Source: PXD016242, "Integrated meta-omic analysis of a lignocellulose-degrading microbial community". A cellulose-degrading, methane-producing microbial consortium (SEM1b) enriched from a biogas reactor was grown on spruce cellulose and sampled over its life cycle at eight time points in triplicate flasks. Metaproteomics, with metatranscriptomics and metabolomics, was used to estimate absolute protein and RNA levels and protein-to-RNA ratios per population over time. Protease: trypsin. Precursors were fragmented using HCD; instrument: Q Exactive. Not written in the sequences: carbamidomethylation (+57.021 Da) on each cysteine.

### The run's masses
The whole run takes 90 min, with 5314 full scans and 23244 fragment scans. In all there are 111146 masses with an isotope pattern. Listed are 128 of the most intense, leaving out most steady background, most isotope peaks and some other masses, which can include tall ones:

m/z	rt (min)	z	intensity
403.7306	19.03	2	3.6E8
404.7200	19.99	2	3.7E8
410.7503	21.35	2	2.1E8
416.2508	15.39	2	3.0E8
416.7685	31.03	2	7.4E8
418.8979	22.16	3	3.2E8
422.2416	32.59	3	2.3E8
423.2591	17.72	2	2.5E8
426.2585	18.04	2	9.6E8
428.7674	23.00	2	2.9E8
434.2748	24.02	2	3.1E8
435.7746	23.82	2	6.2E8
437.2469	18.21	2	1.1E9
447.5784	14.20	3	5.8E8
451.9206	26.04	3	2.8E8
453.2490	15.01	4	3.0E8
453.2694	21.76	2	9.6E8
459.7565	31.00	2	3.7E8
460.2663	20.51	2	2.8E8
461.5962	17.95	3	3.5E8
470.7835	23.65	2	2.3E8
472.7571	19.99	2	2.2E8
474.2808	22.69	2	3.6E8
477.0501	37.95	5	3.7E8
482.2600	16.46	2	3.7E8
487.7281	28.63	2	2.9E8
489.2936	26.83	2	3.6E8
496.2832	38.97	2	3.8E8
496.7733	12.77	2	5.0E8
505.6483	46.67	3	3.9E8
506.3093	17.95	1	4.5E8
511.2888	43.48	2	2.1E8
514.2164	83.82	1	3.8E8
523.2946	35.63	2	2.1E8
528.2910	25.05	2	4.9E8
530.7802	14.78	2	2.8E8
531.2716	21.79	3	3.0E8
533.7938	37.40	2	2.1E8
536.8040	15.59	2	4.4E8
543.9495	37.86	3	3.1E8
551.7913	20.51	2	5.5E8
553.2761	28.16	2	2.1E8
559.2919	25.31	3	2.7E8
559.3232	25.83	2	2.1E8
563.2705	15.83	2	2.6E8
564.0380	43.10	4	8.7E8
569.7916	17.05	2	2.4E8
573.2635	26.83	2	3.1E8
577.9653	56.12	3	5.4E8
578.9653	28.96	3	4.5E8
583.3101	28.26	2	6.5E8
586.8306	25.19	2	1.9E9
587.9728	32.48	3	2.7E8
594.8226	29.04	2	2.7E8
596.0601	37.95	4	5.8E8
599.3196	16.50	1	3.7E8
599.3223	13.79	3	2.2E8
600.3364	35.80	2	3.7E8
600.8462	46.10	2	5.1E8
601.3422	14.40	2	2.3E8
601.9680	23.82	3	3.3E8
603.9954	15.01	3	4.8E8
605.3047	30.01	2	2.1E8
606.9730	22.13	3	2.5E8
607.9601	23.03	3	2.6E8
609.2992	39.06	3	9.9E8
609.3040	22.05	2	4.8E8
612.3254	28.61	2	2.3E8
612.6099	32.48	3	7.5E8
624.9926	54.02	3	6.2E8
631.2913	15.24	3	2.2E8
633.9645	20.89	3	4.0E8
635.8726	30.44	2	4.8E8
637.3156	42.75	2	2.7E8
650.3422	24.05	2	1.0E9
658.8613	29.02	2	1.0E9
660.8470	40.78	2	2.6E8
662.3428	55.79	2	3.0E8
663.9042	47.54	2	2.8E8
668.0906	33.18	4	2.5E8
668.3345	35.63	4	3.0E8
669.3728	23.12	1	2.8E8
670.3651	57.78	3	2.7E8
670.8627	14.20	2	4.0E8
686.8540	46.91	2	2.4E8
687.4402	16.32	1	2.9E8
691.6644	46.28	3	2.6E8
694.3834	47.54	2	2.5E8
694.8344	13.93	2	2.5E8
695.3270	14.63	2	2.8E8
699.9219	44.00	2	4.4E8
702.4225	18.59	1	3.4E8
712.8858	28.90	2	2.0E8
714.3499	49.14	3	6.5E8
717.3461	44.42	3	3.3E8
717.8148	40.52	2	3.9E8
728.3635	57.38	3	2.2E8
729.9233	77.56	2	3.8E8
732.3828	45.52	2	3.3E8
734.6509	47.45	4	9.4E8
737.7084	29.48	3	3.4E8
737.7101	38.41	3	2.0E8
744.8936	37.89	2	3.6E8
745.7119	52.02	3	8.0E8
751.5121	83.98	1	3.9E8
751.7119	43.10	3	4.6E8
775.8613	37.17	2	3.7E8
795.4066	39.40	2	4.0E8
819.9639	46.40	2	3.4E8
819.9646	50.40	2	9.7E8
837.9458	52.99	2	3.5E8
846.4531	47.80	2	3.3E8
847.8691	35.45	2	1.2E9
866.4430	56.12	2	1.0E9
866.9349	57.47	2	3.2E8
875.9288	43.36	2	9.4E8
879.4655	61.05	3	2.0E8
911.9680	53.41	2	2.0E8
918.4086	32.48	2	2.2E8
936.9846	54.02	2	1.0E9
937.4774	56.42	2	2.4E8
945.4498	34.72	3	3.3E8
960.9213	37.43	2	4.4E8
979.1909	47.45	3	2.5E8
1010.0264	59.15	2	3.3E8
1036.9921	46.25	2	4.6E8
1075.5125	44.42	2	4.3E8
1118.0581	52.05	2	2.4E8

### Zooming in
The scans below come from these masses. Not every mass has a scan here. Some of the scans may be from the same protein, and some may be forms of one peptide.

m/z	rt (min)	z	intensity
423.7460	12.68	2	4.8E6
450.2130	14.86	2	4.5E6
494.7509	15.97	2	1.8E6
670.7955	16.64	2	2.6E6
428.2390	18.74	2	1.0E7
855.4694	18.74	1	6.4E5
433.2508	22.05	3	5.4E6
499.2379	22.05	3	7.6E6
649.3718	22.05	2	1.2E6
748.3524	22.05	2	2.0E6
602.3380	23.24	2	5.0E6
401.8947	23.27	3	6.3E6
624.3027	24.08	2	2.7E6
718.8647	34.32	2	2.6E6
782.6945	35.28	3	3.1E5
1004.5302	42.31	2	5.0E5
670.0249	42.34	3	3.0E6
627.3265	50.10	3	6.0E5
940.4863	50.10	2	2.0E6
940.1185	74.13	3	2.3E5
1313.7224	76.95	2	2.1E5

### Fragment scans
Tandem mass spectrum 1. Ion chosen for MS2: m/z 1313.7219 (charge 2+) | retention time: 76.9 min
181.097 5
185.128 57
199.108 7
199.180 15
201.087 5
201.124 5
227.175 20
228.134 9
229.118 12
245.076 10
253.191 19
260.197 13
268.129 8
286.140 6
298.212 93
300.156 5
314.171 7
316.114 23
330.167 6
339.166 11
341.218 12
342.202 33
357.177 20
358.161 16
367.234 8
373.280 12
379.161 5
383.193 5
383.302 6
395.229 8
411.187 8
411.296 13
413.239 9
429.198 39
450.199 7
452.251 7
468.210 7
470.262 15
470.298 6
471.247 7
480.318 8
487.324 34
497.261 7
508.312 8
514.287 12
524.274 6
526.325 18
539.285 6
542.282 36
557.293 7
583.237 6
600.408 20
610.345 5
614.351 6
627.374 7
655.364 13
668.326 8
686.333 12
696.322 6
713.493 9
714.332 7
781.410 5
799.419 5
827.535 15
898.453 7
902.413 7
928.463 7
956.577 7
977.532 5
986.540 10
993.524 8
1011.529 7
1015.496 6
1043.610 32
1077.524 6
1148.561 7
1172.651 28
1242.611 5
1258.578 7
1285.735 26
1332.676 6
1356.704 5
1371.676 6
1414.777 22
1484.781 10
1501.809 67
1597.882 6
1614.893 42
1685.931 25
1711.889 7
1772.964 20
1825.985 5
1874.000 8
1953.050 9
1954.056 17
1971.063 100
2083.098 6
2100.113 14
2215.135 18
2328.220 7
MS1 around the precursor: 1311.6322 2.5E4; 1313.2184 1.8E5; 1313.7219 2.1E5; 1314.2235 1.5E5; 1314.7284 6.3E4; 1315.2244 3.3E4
Ions assigned: 1971.063 (y18), 298.212 (b3), 1501.809 (y13), 185.128 (b2), 1614.893 (y14), 487.324 (y4), 342.202 (internal ILD), 1043.610 (y9), 1172.651 (y10), 1285.735 (y11), 1685.931 (y15), 1414.777 (y12), 1772.964 (y16), 600.408 (y5), 357.177 (internal ENL), 227.175 (internal LI), 2215.135 (y20), 526.325 (b5), 1954.056 (y18-H2O 13C), 358.161 (internal LDE), 827.535 (y7), 470.262 (internal ENLL), 199.180 (internal LI-CO), 2100.113 (y19), 655.364 (b6), 411.296 (b4), 260.197 (y2), 229.118 (internal LD), 373.280 (y3), 341.218 (internal NLL), 339.166 (internal ENL-H2O), 1484.781 (y13-NH3), 245.076 (internal DE), 1953.050 (y18-H2O), 713.493 (y6), 228.134 (internal NL), 268.129 (internal PTS-H2O), 508.312 (b5-H2O), 1874.000 (y17), 993.524 (b10-H2O), 1011.529 (b10), 627.374 (a6), 956.577 (y8), 2328.220 (y21), 199.108 (internal PT), 471.247 (internal ILDE), 557.293 (internal PTSALS), 286.140 (internal PTS), 383.302 (a4), 470.298 (y4-NH3), 330.167 (internal LSE), 201.124 (internal LS), 181.097 (internal PT-H2O)
Peptide call: ALILDEPTSALSELESENLLNLLK at M+1
Confidence in the match: 0.99
Close rivals: -

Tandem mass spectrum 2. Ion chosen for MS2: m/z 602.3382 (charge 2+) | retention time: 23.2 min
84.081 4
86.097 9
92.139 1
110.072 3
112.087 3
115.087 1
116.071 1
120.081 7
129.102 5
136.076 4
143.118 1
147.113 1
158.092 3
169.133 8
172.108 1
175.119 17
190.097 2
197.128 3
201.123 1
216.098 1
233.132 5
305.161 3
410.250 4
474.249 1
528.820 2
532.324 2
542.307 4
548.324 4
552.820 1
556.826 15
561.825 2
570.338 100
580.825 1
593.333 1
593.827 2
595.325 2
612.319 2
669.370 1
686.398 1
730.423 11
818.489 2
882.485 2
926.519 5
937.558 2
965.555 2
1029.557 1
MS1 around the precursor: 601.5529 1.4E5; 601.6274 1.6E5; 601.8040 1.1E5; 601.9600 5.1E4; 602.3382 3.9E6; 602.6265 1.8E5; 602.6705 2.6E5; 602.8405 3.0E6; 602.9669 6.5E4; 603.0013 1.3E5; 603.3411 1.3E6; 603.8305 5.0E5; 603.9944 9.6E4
Ions assigned: 570.338 (precursor-CH4SO++), 175.119 (y1), 730.423 (y6), 86.097 (immonium L/I), 120.081 (immonium F), 233.132 (a2), 926.519 (y8-NH3), 410.250 (b4-CH4SO), 305.161 (y2-NH3), 158.092 (y1-NH3), 197.128 (b2-CH4SO), 112.087 (immonium R-NH3), 532.324 (y4), 965.555 (b9-CH4SO), 818.489 (b8-CH4SO), 528.820 (y9++), 593.827 (precursor-NH3++), 882.485 (b8), 1029.557 (b9), 474.249 (b4), 593.333 (precursor-H2O++)
Peptide call: M[Oxidation]IGRPTPLFR
Confidence in the match: 0.99
Close rivals: -

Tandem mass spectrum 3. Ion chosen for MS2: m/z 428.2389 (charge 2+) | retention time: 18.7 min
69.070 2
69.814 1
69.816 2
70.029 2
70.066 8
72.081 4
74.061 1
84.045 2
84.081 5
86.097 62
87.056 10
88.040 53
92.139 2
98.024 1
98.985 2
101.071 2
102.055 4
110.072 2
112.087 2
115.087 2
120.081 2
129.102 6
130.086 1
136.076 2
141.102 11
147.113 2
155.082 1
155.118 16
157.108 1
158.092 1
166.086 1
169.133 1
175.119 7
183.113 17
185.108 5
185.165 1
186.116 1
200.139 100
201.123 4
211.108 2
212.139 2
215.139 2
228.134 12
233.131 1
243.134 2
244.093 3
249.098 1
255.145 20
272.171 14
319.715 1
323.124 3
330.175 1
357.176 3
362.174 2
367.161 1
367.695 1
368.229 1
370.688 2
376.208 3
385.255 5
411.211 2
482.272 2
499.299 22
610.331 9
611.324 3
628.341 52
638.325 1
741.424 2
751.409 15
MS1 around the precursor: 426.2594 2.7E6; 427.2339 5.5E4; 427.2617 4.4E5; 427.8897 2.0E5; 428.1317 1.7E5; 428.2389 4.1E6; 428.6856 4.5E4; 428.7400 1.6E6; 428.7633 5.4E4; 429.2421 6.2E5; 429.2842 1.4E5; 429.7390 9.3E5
Ions assigned: 200.139 (a2), 86.097 (immonium L/I), 628.341 (y5), 499.299 (y4), 255.145 (y2-NH3), 272.171 (y2), 228.134 (b2), 87.056 (a1), 610.331 (y5-H2O), 70.066 (immonium P), 175.119 (y1), 385.255 (y3), 102.055 (immonium E), 244.093 (internal EN), 357.176 (b3), 211.108 (b2-NH3), 84.045 (immonium E-H2O), 215.139 (internal IE-CO), 243.134 (internal IE), 482.272 (y4-NH3), 112.087 (immonium R-NH3), 741.424 (y6), 158.092 (y1-NH3), 368.229 (y3-NH3), 157.108 (y1-H2O)
Peptide call: NIENLPR
Confidence in the match: 0.99
Close rivals: -

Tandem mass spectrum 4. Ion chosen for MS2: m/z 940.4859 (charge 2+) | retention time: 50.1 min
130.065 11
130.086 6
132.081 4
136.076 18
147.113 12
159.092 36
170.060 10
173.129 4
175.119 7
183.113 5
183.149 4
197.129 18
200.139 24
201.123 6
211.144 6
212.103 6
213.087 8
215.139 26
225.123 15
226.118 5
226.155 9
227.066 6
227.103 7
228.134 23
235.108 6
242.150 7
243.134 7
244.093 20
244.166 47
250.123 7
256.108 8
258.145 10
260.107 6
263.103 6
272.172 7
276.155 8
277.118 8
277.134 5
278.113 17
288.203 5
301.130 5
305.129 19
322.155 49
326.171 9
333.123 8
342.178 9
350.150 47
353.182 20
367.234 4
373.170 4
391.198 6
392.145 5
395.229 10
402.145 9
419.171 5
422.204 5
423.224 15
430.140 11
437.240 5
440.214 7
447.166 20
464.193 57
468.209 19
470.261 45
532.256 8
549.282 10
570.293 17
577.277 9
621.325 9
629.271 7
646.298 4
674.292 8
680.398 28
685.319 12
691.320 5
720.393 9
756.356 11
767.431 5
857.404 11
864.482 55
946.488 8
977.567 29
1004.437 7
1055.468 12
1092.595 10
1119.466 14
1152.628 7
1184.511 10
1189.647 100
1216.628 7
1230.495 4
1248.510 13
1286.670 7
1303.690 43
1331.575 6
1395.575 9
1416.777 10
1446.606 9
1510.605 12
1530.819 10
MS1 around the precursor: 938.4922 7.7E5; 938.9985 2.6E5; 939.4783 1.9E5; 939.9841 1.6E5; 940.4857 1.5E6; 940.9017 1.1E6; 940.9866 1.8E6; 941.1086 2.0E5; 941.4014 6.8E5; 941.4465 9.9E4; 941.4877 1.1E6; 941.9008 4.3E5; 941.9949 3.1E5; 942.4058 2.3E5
Ions assigned: 1189.647 (y11), 464.193 (b3), 864.482 (y8), 322.155 (a2), 244.166 (y2), 350.150 (b2), 470.261 (y4), 1303.690 (y12), 159.092 (immonium W), 977.567 (y9), 680.398 (y6), 200.139 (internal NI-CO), 228.134 (internal NI), 447.166 (b3-NH3), 136.076 (immonium Y), 278.113 (internal YN), 423.224 (internal PDLP), 147.113 (y1), 1416.777 (y13), 1092.595 (y10), 395.229 (internal LPSP), 1530.819 (y14), 549.282 (a4), 342.178 (internal NIN), 621.325 (internal PSPLPE), 226.155 (y2-H2O), 326.171 (internal PDL), 577.277 (b4), 674.292 (b5-NH3), 213.087 (internal PD), 227.103 (internal PE), 440.214 (internal INPD), 1286.670 (y12-NH3), 130.086 (y1-NH3), 391.198 (internal YNI), 211.144 (internal LP), 212.103 (internal NP), 767.431 (y7), 437.240 (internal PLPE), 691.320 (b5), 183.149 (internal LP-CO)
Peptide call: WYNINPDLPSPLPEPK
Confidence in the match: 0.99
Close rivals: -

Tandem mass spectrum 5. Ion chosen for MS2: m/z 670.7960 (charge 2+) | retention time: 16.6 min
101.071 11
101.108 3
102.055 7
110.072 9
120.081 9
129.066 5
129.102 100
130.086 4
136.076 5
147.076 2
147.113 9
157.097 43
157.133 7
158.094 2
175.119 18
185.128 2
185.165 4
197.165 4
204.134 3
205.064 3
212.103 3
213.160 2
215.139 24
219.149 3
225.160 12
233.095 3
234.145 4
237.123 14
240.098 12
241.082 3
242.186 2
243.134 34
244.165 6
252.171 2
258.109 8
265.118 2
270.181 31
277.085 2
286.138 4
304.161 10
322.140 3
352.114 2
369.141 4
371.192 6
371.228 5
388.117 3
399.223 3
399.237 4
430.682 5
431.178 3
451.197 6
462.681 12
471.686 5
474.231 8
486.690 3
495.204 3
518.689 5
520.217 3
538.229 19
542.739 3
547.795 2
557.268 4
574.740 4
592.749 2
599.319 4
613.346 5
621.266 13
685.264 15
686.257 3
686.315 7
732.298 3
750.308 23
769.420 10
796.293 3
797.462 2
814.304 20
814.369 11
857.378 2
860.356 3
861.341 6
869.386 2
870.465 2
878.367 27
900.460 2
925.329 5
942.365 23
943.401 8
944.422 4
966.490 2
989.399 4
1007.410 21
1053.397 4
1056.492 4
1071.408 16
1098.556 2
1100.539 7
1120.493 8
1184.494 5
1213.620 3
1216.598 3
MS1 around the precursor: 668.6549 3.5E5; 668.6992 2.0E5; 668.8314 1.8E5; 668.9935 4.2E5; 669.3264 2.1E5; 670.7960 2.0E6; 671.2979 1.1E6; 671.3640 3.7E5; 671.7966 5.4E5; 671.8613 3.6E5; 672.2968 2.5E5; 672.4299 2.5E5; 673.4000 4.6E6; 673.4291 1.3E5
Ions assigned: 129.102 (a2), 157.097 (b2), 243.134 (internal LE), 270.181 (b3), 878.367 (y7-CH4SO), 215.139 (internal LE-CO), 942.365 (y7), 750.308 (y6-CH4SO), 1007.410 (y8-CH4SO), 814.304 (y6), 538.229 (y4), 175.119 (y1), 1071.408 (y8), 685.264 (y5), 621.266 (y5-CH4SO), 240.098 (internal EQ-H2O), 462.681 (y7-H2O++), 101.071 (immonium Q), 304.161 (y2), 1120.493 (y9-CH4SO), 258.109 (internal EQ), 474.231 (y4-CH4SO), 102.055 (immonium E), 451.197 (y3), 371.192 (internal LEQ), 471.686 (y7++), 1184.494 (y9), 371.228 (a4), 1053.397 (y8-H2O), 185.165 (internal VL-CO), 399.223 (b4), 520.217 (y4-H2O), 796.293 (y6-H2O), 252.171 (b3-H2O), 213.160 (internal VL), 158.094 (y1-NH3), 592.749 (y9++), 277.085 (internal EM[Oxidation]), 242.186 (a3)
Peptide call: GVLEQEM[Oxidation]SM[Oxidation]ER
Confidence in the match: 0.99
Close rivals: -

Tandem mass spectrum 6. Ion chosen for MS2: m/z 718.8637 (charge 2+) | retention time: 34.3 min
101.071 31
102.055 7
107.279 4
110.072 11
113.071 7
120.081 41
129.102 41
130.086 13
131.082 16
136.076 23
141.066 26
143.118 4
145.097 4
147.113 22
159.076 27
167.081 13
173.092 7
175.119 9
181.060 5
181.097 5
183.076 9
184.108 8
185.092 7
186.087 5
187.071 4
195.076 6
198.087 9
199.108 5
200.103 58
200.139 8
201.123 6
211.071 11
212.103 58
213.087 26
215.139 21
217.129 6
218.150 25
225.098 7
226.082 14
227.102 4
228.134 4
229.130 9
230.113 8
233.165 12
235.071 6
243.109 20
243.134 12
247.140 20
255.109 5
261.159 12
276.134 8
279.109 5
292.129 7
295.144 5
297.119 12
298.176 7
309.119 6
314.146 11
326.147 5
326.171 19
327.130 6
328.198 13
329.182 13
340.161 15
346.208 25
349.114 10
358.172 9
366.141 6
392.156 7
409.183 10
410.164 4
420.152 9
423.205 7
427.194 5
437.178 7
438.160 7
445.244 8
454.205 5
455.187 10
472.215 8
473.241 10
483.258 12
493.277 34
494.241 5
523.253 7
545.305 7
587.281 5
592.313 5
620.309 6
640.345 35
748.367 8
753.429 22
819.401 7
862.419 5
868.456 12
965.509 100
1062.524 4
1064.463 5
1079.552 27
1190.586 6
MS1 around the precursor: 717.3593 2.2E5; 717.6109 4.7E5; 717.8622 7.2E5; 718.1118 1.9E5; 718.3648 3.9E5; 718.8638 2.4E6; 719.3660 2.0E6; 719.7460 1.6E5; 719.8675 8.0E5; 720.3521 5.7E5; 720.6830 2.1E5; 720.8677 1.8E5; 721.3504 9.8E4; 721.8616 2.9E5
Ions assigned: 965.509 (y8), 212.103 (b3-H2O), 200.103 (internal AQ), 120.081 (immonium F), 129.102 (y1-H2O), 640.345 (y5), 493.277 (y4), 101.071 (immonium Q), 1079.552 (y9), 159.076 (b2), 213.087 (internal PD), 141.066 (b2-H2O), 218.150 (y2), 346.208 (y3), 147.113 (y1), 753.429 (y6), 243.109 (internal QN), 326.171 (internal PDI), 131.082 (a2), 340.161 (b4-H2O), 130.086 (y1-NH3), 328.198 (y3-H2O), 329.182 (y3-NH3), 233.165 (internal IF-CO), 483.258 (y8++), 868.456 (y7), 261.159 (internal IF), 314.146 (internal AQN), 473.241 (internal PDIF), 455.187 (b5-NH3), 358.172 (b4), 276.134 (internal FQ), 748.367 (internal PDIFFQ), 472.215 (b5), 200.139 (y2-H2O), 230.113 (b3), 423.205 (internal FFQ), 185.092 (internal PD-CO), 173.092 (internal TA), 523.253 (internal DIFF), 1190.586 (y10-NH3), 201.123 (y2-NH3), 327.130 (internal NPD), 620.309 (internal PDIFF), 494.241 (internal FFQA), 454.205 (b5-H2O), 295.144 (internal FF), 1062.524 (y9-NH3), 145.097 (internal TA-CO)
Peptide call: GTAQNPDIFFQAK
Confidence in the match: 0.99
Close rivals: -

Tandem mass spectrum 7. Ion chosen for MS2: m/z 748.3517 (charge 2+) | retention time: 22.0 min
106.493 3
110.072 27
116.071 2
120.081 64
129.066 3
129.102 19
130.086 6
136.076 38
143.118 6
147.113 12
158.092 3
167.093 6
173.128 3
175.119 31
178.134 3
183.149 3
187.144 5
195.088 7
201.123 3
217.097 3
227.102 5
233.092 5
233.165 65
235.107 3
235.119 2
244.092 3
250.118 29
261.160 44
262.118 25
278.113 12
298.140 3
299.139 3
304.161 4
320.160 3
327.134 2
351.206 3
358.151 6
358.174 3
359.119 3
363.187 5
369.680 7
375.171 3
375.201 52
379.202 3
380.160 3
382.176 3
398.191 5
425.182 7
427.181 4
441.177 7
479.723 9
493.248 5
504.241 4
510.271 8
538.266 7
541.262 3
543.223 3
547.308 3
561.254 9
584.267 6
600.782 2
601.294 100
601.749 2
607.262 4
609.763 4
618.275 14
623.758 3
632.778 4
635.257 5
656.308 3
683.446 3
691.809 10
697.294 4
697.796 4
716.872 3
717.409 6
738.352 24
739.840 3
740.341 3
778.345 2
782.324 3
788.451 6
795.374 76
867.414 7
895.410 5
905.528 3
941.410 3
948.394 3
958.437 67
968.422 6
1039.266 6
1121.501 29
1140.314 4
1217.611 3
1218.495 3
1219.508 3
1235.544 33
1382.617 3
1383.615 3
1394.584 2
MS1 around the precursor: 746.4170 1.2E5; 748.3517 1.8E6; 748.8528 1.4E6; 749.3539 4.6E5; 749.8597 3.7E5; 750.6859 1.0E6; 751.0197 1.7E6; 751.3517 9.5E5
Ions assigned: 601.294 (y5), 795.374 (y7), 958.437 (y8), 233.165 (a2), 120.081 (immonium F), 375.201 (b3), 261.160 (b2), 136.076 (immonium Y), 1235.544 (y10), 175.119 (y1), 1121.501 (b9), 250.118 (internal NY-CO), 110.072 (immonium H), 262.118 (internal FN), 738.352 (y6), 618.275 (y10++), 278.113 (internal NY), 691.809 (y11++), 561.254 (b9++), 479.723 (y8++), 510.271 (a4), 425.182 (internal FNY), 441.177 (internal NYY), 867.414 (a7), 195.088 (internal GH), 369.680 (y6++), 538.266 (b4), 167.093 (internal GH-CO), 584.267 (y5-NH3), 358.151 (internal YGH), 895.410 (b7), 398.191 (y7++), 227.102 (internal PE), 304.161 (y2), 504.241 (y4), 609.763 (y10-NH3++), 427.181 (internal PEAE), 740.341 (b6-H2O), 299.139 (internal YY-CO), 739.840 (precursor-NH3++), 298.140 (internal PEA), 1383.615 (y11 13C), 941.410 (y8-NH3), 358.174 (b3-NH3), 1382.617 (y11), 158.092 (y1-NH3), 778.345 (y7-NH3), 235.119 (internal HP), 327.134 (internal YY)
Peptide call: LFNYYGHPEAER
Confidence in the match: 0.99
Close rivals: -

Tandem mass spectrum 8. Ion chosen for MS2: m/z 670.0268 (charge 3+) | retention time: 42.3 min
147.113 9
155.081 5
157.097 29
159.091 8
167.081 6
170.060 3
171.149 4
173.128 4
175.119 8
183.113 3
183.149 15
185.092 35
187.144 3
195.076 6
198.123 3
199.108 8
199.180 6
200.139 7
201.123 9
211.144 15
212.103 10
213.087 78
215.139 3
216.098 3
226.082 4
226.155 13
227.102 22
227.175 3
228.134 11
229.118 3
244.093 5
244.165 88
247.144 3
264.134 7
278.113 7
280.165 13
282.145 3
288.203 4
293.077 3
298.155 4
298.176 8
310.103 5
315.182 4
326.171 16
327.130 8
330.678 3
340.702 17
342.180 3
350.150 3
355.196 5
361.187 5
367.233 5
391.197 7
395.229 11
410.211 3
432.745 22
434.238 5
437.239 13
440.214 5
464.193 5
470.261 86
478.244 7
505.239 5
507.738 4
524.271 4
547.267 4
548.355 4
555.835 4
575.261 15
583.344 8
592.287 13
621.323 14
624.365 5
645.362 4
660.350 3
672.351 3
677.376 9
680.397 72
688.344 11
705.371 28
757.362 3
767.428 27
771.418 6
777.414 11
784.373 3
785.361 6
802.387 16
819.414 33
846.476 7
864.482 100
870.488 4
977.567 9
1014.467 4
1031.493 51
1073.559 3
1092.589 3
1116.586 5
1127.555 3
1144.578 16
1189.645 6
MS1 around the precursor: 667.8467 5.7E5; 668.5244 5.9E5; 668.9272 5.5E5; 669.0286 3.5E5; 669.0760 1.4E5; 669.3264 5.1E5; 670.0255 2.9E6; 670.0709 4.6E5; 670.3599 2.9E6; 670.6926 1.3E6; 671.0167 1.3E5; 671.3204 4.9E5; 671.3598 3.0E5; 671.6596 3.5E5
Relative to scan 4, this peptide measures about 128.10 Da heavier. Shared peaks include scan 4's y2, y4, y6, y7, y8, y9, y10 and y11. Shifted by that mass: that scan's b2 to 478.244 (b3 here), b3 to 592.287 (b4 here), b4 to 705.371 (b5 here), b5 to 819.414 (b6 here).
Ions assigned: 864.482 (y8), 244.165 (y2), 470.261 (y4), 213.087 (internal PD), 680.397 (y6), 1031.493 (b8), 185.092 (internal PS), 819.414 (b6), 157.097 (internal PS-CO), 705.371 (b5), 767.428 (y7), 227.102 (internal PE), 432.745 (y8++), 340.702 (y6++), 326.171 (internal PDL), 1144.578 (b9), 802.387 (b6-NH3), 575.261 (b4-NH3), 183.149 (internal LP-CO), 211.144 (internal LP), 621.323 (b10++), 592.287 (b4), 437.239 (internal PLPE), 226.155 (y2-H2O), 280.165 (internal LPS-H2O), 228.134 (internal NI), 688.344 (b5-NH3), 395.229 (internal LPSP), 212.103 (internal NP), 677.376 (a5), 201.123 (internal DL-CO), 147.113 (y1), 977.567 (y9), 327.130 (internal NPD), 298.176 (internal LPS), 199.108 (internal PE-CO), 159.091 (immonium W), 583.344 (y5), 846.476 (y8-H2O), 200.139 (internal NI-CO), 278.113 (internal YN), 478.244 (b3), 264.134 (internal PSP-H2O), 391.197 (internal YNI), 1189.645 (y11), 167.081 (internal PS-H2O), 505.239 (internal YNIN), 440.214 (internal INPD), 464.193 (internal WYN), 355.196 (y3-H2O), 1116.586 (a9), 298.155 (b2-NH3), 507.738 (b8-NH3++), 315.182 (b2), 1014.467 (b8-NH3), 1127.555 (b9-NH3), 282.145 (internal PSP), 350.150 (internal WY), 229.118 (internal DL), 1092.589 (y10), 410.211 (b6++)
Peptide call: KWYNINPDLPSPLPEPK
Confidence in the match: 0.99
Close rivals: -

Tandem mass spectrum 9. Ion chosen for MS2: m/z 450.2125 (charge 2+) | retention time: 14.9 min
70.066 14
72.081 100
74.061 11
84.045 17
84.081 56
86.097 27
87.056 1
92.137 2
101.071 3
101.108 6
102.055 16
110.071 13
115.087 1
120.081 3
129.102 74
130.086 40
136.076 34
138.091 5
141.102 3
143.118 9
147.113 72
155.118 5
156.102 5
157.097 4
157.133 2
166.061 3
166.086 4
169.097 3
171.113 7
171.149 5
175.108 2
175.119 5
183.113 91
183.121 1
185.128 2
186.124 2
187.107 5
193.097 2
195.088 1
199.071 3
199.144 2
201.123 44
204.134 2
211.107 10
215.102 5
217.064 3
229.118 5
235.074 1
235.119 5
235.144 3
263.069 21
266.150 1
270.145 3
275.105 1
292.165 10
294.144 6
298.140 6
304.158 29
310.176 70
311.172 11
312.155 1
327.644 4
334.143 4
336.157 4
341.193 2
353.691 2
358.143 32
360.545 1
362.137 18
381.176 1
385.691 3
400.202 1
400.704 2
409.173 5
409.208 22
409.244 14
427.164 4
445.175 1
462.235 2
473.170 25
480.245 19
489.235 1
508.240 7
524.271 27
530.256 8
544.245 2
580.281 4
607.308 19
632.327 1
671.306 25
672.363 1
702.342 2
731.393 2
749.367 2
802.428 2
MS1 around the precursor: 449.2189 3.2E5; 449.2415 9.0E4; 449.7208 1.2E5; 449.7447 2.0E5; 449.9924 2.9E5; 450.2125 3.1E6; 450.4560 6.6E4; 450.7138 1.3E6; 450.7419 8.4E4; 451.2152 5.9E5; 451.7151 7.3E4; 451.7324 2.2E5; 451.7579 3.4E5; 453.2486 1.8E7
Ions assigned: 72.081 (immonium V), 129.102 (y1-H2O), 147.113 (y1), 310.176 (y2), 84.081 (immonium K-NH3), 201.123 (a2), 130.086 (y1-NH3), 136.076 (immonium Y), 358.143 (b3-H2O), 304.158 (y5-CH4SO++), 524.271 (y4), 473.170 (b4-H2O), 671.306 (y5), 263.069 (internal M[Oxidation]D), 607.308 (y5-CH4SO), 362.137 (internal VM[Oxidation]D), 84.045 (immonium E-H2O), 102.055 (a1), 409.244 (y3), 211.107 (b2-H2O), 292.165 (y2-H2O), 101.108 (immonium K), 229.118 (b2), 215.102 (internal DV), 187.107 (internal DV-CO), 336.157 (y5++), 327.644 (y5-NH3++), 385.691 (y6++), 353.691 (y6-CH4SO++), 235.074 (internal M[Oxidation]D-CO), 312.155 (b3-CH4SO)
Peptide call: EVM[Oxidation]DVYK
Confidence in the match: 0.99
Close rivals: -

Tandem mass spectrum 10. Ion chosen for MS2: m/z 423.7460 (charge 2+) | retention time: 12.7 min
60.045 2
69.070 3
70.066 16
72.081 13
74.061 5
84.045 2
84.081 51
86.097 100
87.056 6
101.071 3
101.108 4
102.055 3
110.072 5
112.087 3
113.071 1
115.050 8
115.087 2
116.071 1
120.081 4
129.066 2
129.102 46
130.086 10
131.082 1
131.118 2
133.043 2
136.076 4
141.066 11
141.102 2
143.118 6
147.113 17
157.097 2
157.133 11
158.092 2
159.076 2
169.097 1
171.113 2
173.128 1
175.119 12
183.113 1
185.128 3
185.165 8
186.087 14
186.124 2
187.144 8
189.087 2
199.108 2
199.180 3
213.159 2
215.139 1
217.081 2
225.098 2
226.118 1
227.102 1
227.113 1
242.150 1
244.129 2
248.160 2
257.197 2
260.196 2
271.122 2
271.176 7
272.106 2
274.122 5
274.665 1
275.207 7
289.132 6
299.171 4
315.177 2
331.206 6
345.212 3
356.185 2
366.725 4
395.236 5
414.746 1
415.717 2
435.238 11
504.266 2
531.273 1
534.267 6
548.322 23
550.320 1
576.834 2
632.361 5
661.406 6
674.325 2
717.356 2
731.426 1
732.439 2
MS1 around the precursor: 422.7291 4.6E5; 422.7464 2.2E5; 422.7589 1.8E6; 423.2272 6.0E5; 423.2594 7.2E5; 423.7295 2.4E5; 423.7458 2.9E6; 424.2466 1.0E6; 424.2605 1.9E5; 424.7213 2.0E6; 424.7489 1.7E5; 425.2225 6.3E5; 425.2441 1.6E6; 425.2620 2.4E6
Ions assigned: 86.097 (immonium L/I), 84.081 (immonium K-NH3), 129.102 (y1-H2O), 548.322 (y4), 147.113 (y1), 186.087 (b3), 157.133 (internal AI-CO), 435.238 (y3), 130.086 (y1-NH3), 115.050 (b2), 275.207 (y2), 271.176 (a4), 331.206 (y5++), 87.056 (a2), 661.406 (y5), 289.132 (internal CK), 274.122 (internal LC), 395.236 (y7++), 366.725 (y6++), 299.171 (b4), 101.108 (immonium K), 185.128 (internal AI), 101.071 (internal GA-CO), 158.092 (a3), 732.439 (y6), 129.066 (internal GA), 133.043 (immonium C(cam)), 257.197 (y2-H2O), 414.746 (precursor-H2O++), 274.665 (y4++), 242.150 (internal GAI)
Peptide call: GGAILCKK
Confidence in the match: 0.98
Close rivals: -

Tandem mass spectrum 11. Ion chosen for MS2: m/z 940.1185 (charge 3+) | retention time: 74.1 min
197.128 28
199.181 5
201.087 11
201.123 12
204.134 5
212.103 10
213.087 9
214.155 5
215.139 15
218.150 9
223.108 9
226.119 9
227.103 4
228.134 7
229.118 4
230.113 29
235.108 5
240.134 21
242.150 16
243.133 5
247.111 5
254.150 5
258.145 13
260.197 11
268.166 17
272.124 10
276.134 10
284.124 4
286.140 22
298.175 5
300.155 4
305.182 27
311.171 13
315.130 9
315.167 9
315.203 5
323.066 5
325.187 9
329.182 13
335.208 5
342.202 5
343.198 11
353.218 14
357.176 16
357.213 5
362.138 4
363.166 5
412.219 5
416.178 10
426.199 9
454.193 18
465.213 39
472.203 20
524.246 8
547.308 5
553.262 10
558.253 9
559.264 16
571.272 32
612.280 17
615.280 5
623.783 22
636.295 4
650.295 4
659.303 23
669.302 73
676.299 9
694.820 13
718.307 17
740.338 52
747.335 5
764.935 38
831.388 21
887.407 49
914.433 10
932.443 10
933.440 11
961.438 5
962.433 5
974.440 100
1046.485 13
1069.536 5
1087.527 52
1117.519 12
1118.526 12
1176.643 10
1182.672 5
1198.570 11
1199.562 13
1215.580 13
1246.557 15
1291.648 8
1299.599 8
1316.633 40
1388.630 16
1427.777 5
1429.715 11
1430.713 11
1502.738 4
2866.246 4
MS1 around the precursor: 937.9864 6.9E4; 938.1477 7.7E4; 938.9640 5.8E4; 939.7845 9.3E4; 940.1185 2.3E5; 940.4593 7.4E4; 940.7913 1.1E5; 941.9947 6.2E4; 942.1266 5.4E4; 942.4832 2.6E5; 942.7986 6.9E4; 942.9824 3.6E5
Ions assigned: -
Peptide call: no peptide assigned

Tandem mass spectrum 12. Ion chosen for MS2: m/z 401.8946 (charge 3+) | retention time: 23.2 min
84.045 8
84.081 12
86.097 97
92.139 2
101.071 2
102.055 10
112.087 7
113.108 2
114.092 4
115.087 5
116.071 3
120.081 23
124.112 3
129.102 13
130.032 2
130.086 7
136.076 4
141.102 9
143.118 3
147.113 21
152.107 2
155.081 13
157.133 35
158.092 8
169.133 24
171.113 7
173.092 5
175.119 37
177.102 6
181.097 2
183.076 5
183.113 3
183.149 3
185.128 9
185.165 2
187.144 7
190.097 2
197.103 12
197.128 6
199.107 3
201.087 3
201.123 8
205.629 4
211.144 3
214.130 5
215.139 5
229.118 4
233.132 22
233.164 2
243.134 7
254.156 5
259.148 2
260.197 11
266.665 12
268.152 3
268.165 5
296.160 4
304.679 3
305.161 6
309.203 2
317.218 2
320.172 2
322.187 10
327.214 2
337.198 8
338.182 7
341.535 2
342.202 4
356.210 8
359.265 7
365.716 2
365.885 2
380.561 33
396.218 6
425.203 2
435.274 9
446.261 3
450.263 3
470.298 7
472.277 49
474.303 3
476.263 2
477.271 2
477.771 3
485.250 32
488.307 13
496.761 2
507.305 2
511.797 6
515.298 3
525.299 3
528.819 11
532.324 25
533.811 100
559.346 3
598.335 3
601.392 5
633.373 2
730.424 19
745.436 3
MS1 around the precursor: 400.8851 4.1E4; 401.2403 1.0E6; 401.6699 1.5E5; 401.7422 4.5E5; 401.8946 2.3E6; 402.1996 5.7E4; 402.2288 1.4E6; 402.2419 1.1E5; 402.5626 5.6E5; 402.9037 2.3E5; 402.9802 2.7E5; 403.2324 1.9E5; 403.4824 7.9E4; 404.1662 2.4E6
Same neutral mass as scan 2, at another charge and at about the same time. Shared peaks include that scan's y1, y4, y6 and y9++.
Ions assigned: 86.097 (immonium L/I), 472.277 (y8++), 175.119 (y1), 380.561 (precursor-CH4SO+++), 532.324 (y4), 120.081 (immonium F), 233.132 (a2), 730.424 (y6), 266.665 (y4++), 528.819 (y9++), 322.187 (y2), 435.274 (y3), 158.092 (y1-NH3), 112.087 (immonium R-NH3), 396.218 (precursor-NH3+++), 197.128 (b2-CH4SO), 305.161 (y2-NH3), 296.160 (internal PTP), 229.118 (b4-NH3++), 515.298 (y4-NH3), 327.214 (internal IGR), 507.305 (b5-CH4SO), 633.373 (y5), 365.716 (y6++)
Peptide call: M[Oxidation]IGRPTPLFR
Confidence in the match: 0.99
Close rivals: -

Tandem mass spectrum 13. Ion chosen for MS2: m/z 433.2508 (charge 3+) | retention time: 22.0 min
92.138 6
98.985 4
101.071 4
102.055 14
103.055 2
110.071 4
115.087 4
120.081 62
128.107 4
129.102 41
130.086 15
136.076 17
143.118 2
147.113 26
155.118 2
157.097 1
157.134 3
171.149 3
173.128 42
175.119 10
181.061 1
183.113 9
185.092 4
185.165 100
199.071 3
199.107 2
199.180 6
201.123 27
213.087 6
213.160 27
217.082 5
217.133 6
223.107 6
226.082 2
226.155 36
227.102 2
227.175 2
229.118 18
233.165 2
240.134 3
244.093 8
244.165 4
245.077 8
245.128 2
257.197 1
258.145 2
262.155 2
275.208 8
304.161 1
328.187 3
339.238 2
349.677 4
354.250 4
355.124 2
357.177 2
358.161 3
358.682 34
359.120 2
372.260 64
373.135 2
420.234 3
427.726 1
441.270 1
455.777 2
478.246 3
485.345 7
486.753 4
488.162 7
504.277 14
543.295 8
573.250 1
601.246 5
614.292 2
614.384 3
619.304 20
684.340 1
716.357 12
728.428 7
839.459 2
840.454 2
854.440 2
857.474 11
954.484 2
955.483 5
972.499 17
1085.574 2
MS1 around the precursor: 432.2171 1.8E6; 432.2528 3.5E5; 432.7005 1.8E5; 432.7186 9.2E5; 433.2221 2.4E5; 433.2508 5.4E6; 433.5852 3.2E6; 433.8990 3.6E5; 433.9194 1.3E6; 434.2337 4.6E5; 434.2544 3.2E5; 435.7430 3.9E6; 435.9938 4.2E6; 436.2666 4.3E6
Ions assigned: 185.165 (a2), 372.260 (y3), 129.102 (y1-H2O), 213.160 (b2), 147.113 (y1), 972.499 (y8), 130.086 (y1-NH3), 102.055 (immonium E), 857.474 (y7), 543.295 (y9++), 275.208 (y2), 485.345 (y4), 488.162 (internal DENE), 728.428 (y6), 486.753 (y8++), 354.250 (y3-H2O), 614.384 (y5), 358.161 (internal LDE), 328.187 (internal VLD), 420.234 (y7-H2O++), 357.177 (internal NEI), 839.459 (y7-H2O), 359.120 (internal DEN), 373.135 (internal ENE), 1085.574 (y9), 355.124 (internal ENE-H2O), 954.484 (y8-H2O), 339.238 (internal IPK), 257.197 (y2-H2O), 441.270 (b4)
Peptide call: IVLDENEIPKK
Confidence in the match: 0.99
Close rivals: -

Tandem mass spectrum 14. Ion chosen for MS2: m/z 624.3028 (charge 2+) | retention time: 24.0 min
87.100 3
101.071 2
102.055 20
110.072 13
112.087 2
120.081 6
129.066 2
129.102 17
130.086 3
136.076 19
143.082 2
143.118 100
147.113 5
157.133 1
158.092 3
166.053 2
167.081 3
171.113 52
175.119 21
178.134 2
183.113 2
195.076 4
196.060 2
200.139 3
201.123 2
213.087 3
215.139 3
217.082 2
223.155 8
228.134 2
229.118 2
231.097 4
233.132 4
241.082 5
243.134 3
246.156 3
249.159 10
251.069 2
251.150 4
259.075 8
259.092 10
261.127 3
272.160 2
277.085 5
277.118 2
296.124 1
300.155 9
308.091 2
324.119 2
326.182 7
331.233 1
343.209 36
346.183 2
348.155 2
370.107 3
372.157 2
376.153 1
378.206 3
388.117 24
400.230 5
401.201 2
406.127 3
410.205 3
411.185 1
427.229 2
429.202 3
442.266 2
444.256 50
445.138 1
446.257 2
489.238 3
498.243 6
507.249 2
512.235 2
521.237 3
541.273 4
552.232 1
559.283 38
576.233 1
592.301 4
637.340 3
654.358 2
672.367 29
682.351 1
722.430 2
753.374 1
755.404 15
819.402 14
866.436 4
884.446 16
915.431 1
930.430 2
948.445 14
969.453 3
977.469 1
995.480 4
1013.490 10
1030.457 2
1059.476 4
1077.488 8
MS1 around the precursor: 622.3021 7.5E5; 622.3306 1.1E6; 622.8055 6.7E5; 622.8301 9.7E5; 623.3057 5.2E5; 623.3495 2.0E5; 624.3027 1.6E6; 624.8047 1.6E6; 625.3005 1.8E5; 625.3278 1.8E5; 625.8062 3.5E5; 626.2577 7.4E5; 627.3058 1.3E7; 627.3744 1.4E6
Ions assigned: 143.118 (a2), 171.113 (b2), 444.256 (y4), 559.283 (y5), 343.209 (y3), 672.367 (y6), 388.117 (internal EEM[Oxidation]-H2O), 175.119 (y1), 102.055 (immonium E), 884.446 (y8-CH4SO), 755.404 (y7-CH4SO), 948.445 (y8), 819.402 (y7), 1013.490 (y9-CH4SO), 259.092 (internal EE), 300.155 (b3), 259.075 (internal EM[Oxidation]-H2O), 1077.488 (y9), 326.182 (y3-NH3), 241.082 (internal EE-H2O), 277.085 (internal EM[Oxidation]), 541.273 (y5-H2O), 592.301 (precursor-CH4SO++), 231.097 (internal EE-CO), 233.132 (internal M[Oxidation]L-CO), 1059.476 (y9-H2O), 246.156 (y2), 406.127 (internal EEM[Oxidation]), 378.206 (y7-CH4SO++), 215.139 (internal LE-CO), 410.205 (y7++), 243.134 (internal LE), 261.127 (internal M[Oxidation]L), 429.202 (b4), 158.092 (y1-NH3), 930.430 (y8-H2O), 201.123 (internal LD-CO), 217.082 (internal DT), 512.235 (b5-CH4SO), 272.160 (a3), 112.087 (immonium R-NH3), 654.358 (y6-H2O), 229.118 (internal LD), 401.201 (y7-H2O++), 427.229 (y4-NH3), 376.153 (internal M[Oxidation]LD), 576.233 (b5), 411.185 (b4-H2O)
Peptide call: GLEEM[Oxidation]LDTPAR
Confidence in the match: 0.99
Close rivals: -
Looks chimeric with: YISEYGSDLAK, charge 2, m/z 623.30; its peaks: 147.113 (y1), 331.233 (y3), 446.257 (y4), 753.374 (y7), 969.453 (y9)

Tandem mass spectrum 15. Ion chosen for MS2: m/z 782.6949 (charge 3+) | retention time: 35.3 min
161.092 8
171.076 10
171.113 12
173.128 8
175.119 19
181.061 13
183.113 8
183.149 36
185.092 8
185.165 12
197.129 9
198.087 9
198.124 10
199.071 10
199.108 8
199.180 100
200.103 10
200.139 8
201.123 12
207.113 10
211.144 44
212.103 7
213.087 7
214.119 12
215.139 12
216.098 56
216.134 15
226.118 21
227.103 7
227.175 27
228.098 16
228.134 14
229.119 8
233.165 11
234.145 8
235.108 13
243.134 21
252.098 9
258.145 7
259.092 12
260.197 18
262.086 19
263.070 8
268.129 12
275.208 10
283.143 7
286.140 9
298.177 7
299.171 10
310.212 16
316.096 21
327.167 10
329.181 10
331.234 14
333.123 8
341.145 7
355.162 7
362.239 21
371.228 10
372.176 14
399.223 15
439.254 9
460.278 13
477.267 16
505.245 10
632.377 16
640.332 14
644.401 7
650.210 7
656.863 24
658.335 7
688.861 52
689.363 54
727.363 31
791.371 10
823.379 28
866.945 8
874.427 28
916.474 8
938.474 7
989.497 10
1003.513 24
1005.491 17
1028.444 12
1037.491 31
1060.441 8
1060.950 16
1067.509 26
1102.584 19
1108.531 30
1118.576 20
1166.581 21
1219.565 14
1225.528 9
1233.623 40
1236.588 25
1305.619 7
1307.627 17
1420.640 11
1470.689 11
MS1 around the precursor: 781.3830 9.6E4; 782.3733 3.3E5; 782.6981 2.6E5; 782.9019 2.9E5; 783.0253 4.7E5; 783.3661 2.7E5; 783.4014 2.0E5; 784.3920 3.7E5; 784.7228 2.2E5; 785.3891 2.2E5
Ions assigned: 199.180 (a2), 727.363 (y6), 1037.491 (y8), 1108.531 (y9), 874.427 (y7), 227.175 (b2), 1236.588 (y10), 362.239 (y3), 1307.627 (y11), 477.267 (y4), 1060.950 (y18++ 13C), 399.223 (b4), 640.332 (y5), 1219.565 (y10-NH3), 1028.444 (y18-CH4SO++), 1470.689 (y12), 371.228 (a4), 275.208 (y2), 286.140 (internal IGD), 1060.441 (y18++)
Peptide call: IIGDNTDM[Oxidation]YAQAYFSYDSKK
Confidence in the match: 0.99
Close rivals: -

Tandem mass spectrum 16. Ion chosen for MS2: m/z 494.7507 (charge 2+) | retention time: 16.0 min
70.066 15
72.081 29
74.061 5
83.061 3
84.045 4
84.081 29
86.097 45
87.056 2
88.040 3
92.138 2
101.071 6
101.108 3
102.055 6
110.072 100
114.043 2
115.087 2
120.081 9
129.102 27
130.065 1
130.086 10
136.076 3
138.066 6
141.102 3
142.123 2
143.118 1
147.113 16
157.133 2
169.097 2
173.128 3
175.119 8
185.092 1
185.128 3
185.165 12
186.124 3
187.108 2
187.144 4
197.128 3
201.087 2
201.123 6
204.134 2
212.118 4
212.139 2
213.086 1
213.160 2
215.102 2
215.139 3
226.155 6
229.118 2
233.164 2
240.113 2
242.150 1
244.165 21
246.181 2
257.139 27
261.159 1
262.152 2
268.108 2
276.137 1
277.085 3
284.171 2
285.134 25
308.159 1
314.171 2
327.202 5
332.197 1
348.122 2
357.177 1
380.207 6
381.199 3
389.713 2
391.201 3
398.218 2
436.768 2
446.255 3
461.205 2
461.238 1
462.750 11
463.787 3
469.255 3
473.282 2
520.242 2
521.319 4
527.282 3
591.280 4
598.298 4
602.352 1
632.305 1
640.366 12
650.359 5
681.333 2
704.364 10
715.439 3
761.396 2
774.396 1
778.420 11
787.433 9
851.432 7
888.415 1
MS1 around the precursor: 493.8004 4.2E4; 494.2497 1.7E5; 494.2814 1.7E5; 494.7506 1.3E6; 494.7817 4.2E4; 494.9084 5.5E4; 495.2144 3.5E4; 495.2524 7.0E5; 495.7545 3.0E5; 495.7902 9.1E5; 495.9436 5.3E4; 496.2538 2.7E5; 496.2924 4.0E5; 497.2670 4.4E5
Ions assigned: 110.072 (immonium H), 86.097 (immonium L/I), 84.081 (immonium K-NH3), 257.139 (a2), 129.102 (y1-H2O), 285.134 (b2), 244.165 (y2), 147.113 (y1), 70.066 (immonium P), 640.366 (y6-CH4SO), 462.750 (precursor-CH4SO++), 130.086 (y1-NH3), 704.364 (y6), 120.081 (immonium F), 787.433 (y7-CH4SO), 851.432 (y7), 380.207 (b3-H2O), 226.155 (y2-H2O), 327.202 (y3-CH4SO), 591.280 (y5), 598.298 (b5), 527.282 (y5-CH4SO), 277.085 (internal Q[Deamidated]M[Oxidation]), 391.201 (y3), 469.255 (b4), 101.108 (immonium K), 185.128 (internal LA), 461.205 (internal LAQ[Deamidated]M[Oxidation]), 157.133 (internal LA-CO), 233.164 (internal FL-CO), 681.333 (b6-CH4SO), 398.218 (b3), 201.087 (internal AQ[Deamidated]), 314.171 (internal LAQ[Deamidated]), 520.242 (y4), 348.122 (internal AQ[Deamidated]M[Oxidation]), 261.159 (internal FL), 332.197 (internal FLA), 461.238 (internal FLAQ[Deamidated])
Peptide call: HFLAQ[Deamidated]M[Oxidation]PK
Confidence in the match: 0.99
Close rivals: -

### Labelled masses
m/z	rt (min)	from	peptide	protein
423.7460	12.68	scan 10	GGAILCKK	Glycine/serine hydroxymethyltransferase (A0A1H2YUA5)
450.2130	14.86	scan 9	EVM[Oxidation]DVYK	trpB2
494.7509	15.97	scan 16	HFLAQ[Deamidated]M[Oxidation]PK	ydbK
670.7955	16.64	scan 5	GVLEQEM[Oxidation]SM[Oxidation]ER	trpB2
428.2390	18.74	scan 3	NIENLPR	trpB2
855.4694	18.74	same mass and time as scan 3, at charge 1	NIENLPR	trpB2
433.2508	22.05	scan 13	IVLDENEIPKK	trpB2
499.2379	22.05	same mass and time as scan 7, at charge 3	LFNYYGHPEAER	ydbK
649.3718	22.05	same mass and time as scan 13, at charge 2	IVLDENEIPKK	trpB2
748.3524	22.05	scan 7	LFNYYGHPEAER	ydbK
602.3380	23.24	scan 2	M[Oxidation]IGRPTPLFR	trpB2
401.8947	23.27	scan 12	M[Oxidation]IGRPTPLFR	trpB2
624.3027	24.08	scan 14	GLEEM[Oxidation]LDTPAR	trpB2
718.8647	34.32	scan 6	GTAQNPDIFFQAK	ydbK
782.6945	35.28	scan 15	IIGDNTDM[Oxidation]YAQAYFSYDSKK	ydbK
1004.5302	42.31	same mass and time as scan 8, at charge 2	KWYNINPDLPSPLPEPK	trpB2
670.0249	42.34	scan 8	KWYNINPDLPSPLPEPK	trpB2
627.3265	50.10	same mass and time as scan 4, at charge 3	WYNINPDLPSPLPEPK	trpB2
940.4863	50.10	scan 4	WYNINPDLPSPLPEPK	trpB2
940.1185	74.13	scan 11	not assigned	-
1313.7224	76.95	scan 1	ALILDEPTSALSELESENLLNLLK at M+1	mglA

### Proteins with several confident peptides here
- Scans 2, 3, 4, 5, 8, 9, 12, 13 and 14: 8 peptides of Tryptophan synthase beta chain 2 (trpB2, O27520, Methanothermobacter thermautotrophicus). These scans cover residues 5-31, 38-44, 49-59, 66-82 and 85-95 of its 429 residues.
- Scans 6, 7, 15 and 16: 4 peptides of Pyruvate:ferredoxin oxidoreductase (ydbK, F4LQW3, Tepidanaerobacter acetatoxydans). These scans cover residues 217-229, 260-271, 312-319 and 439-458 of its 1174 residues.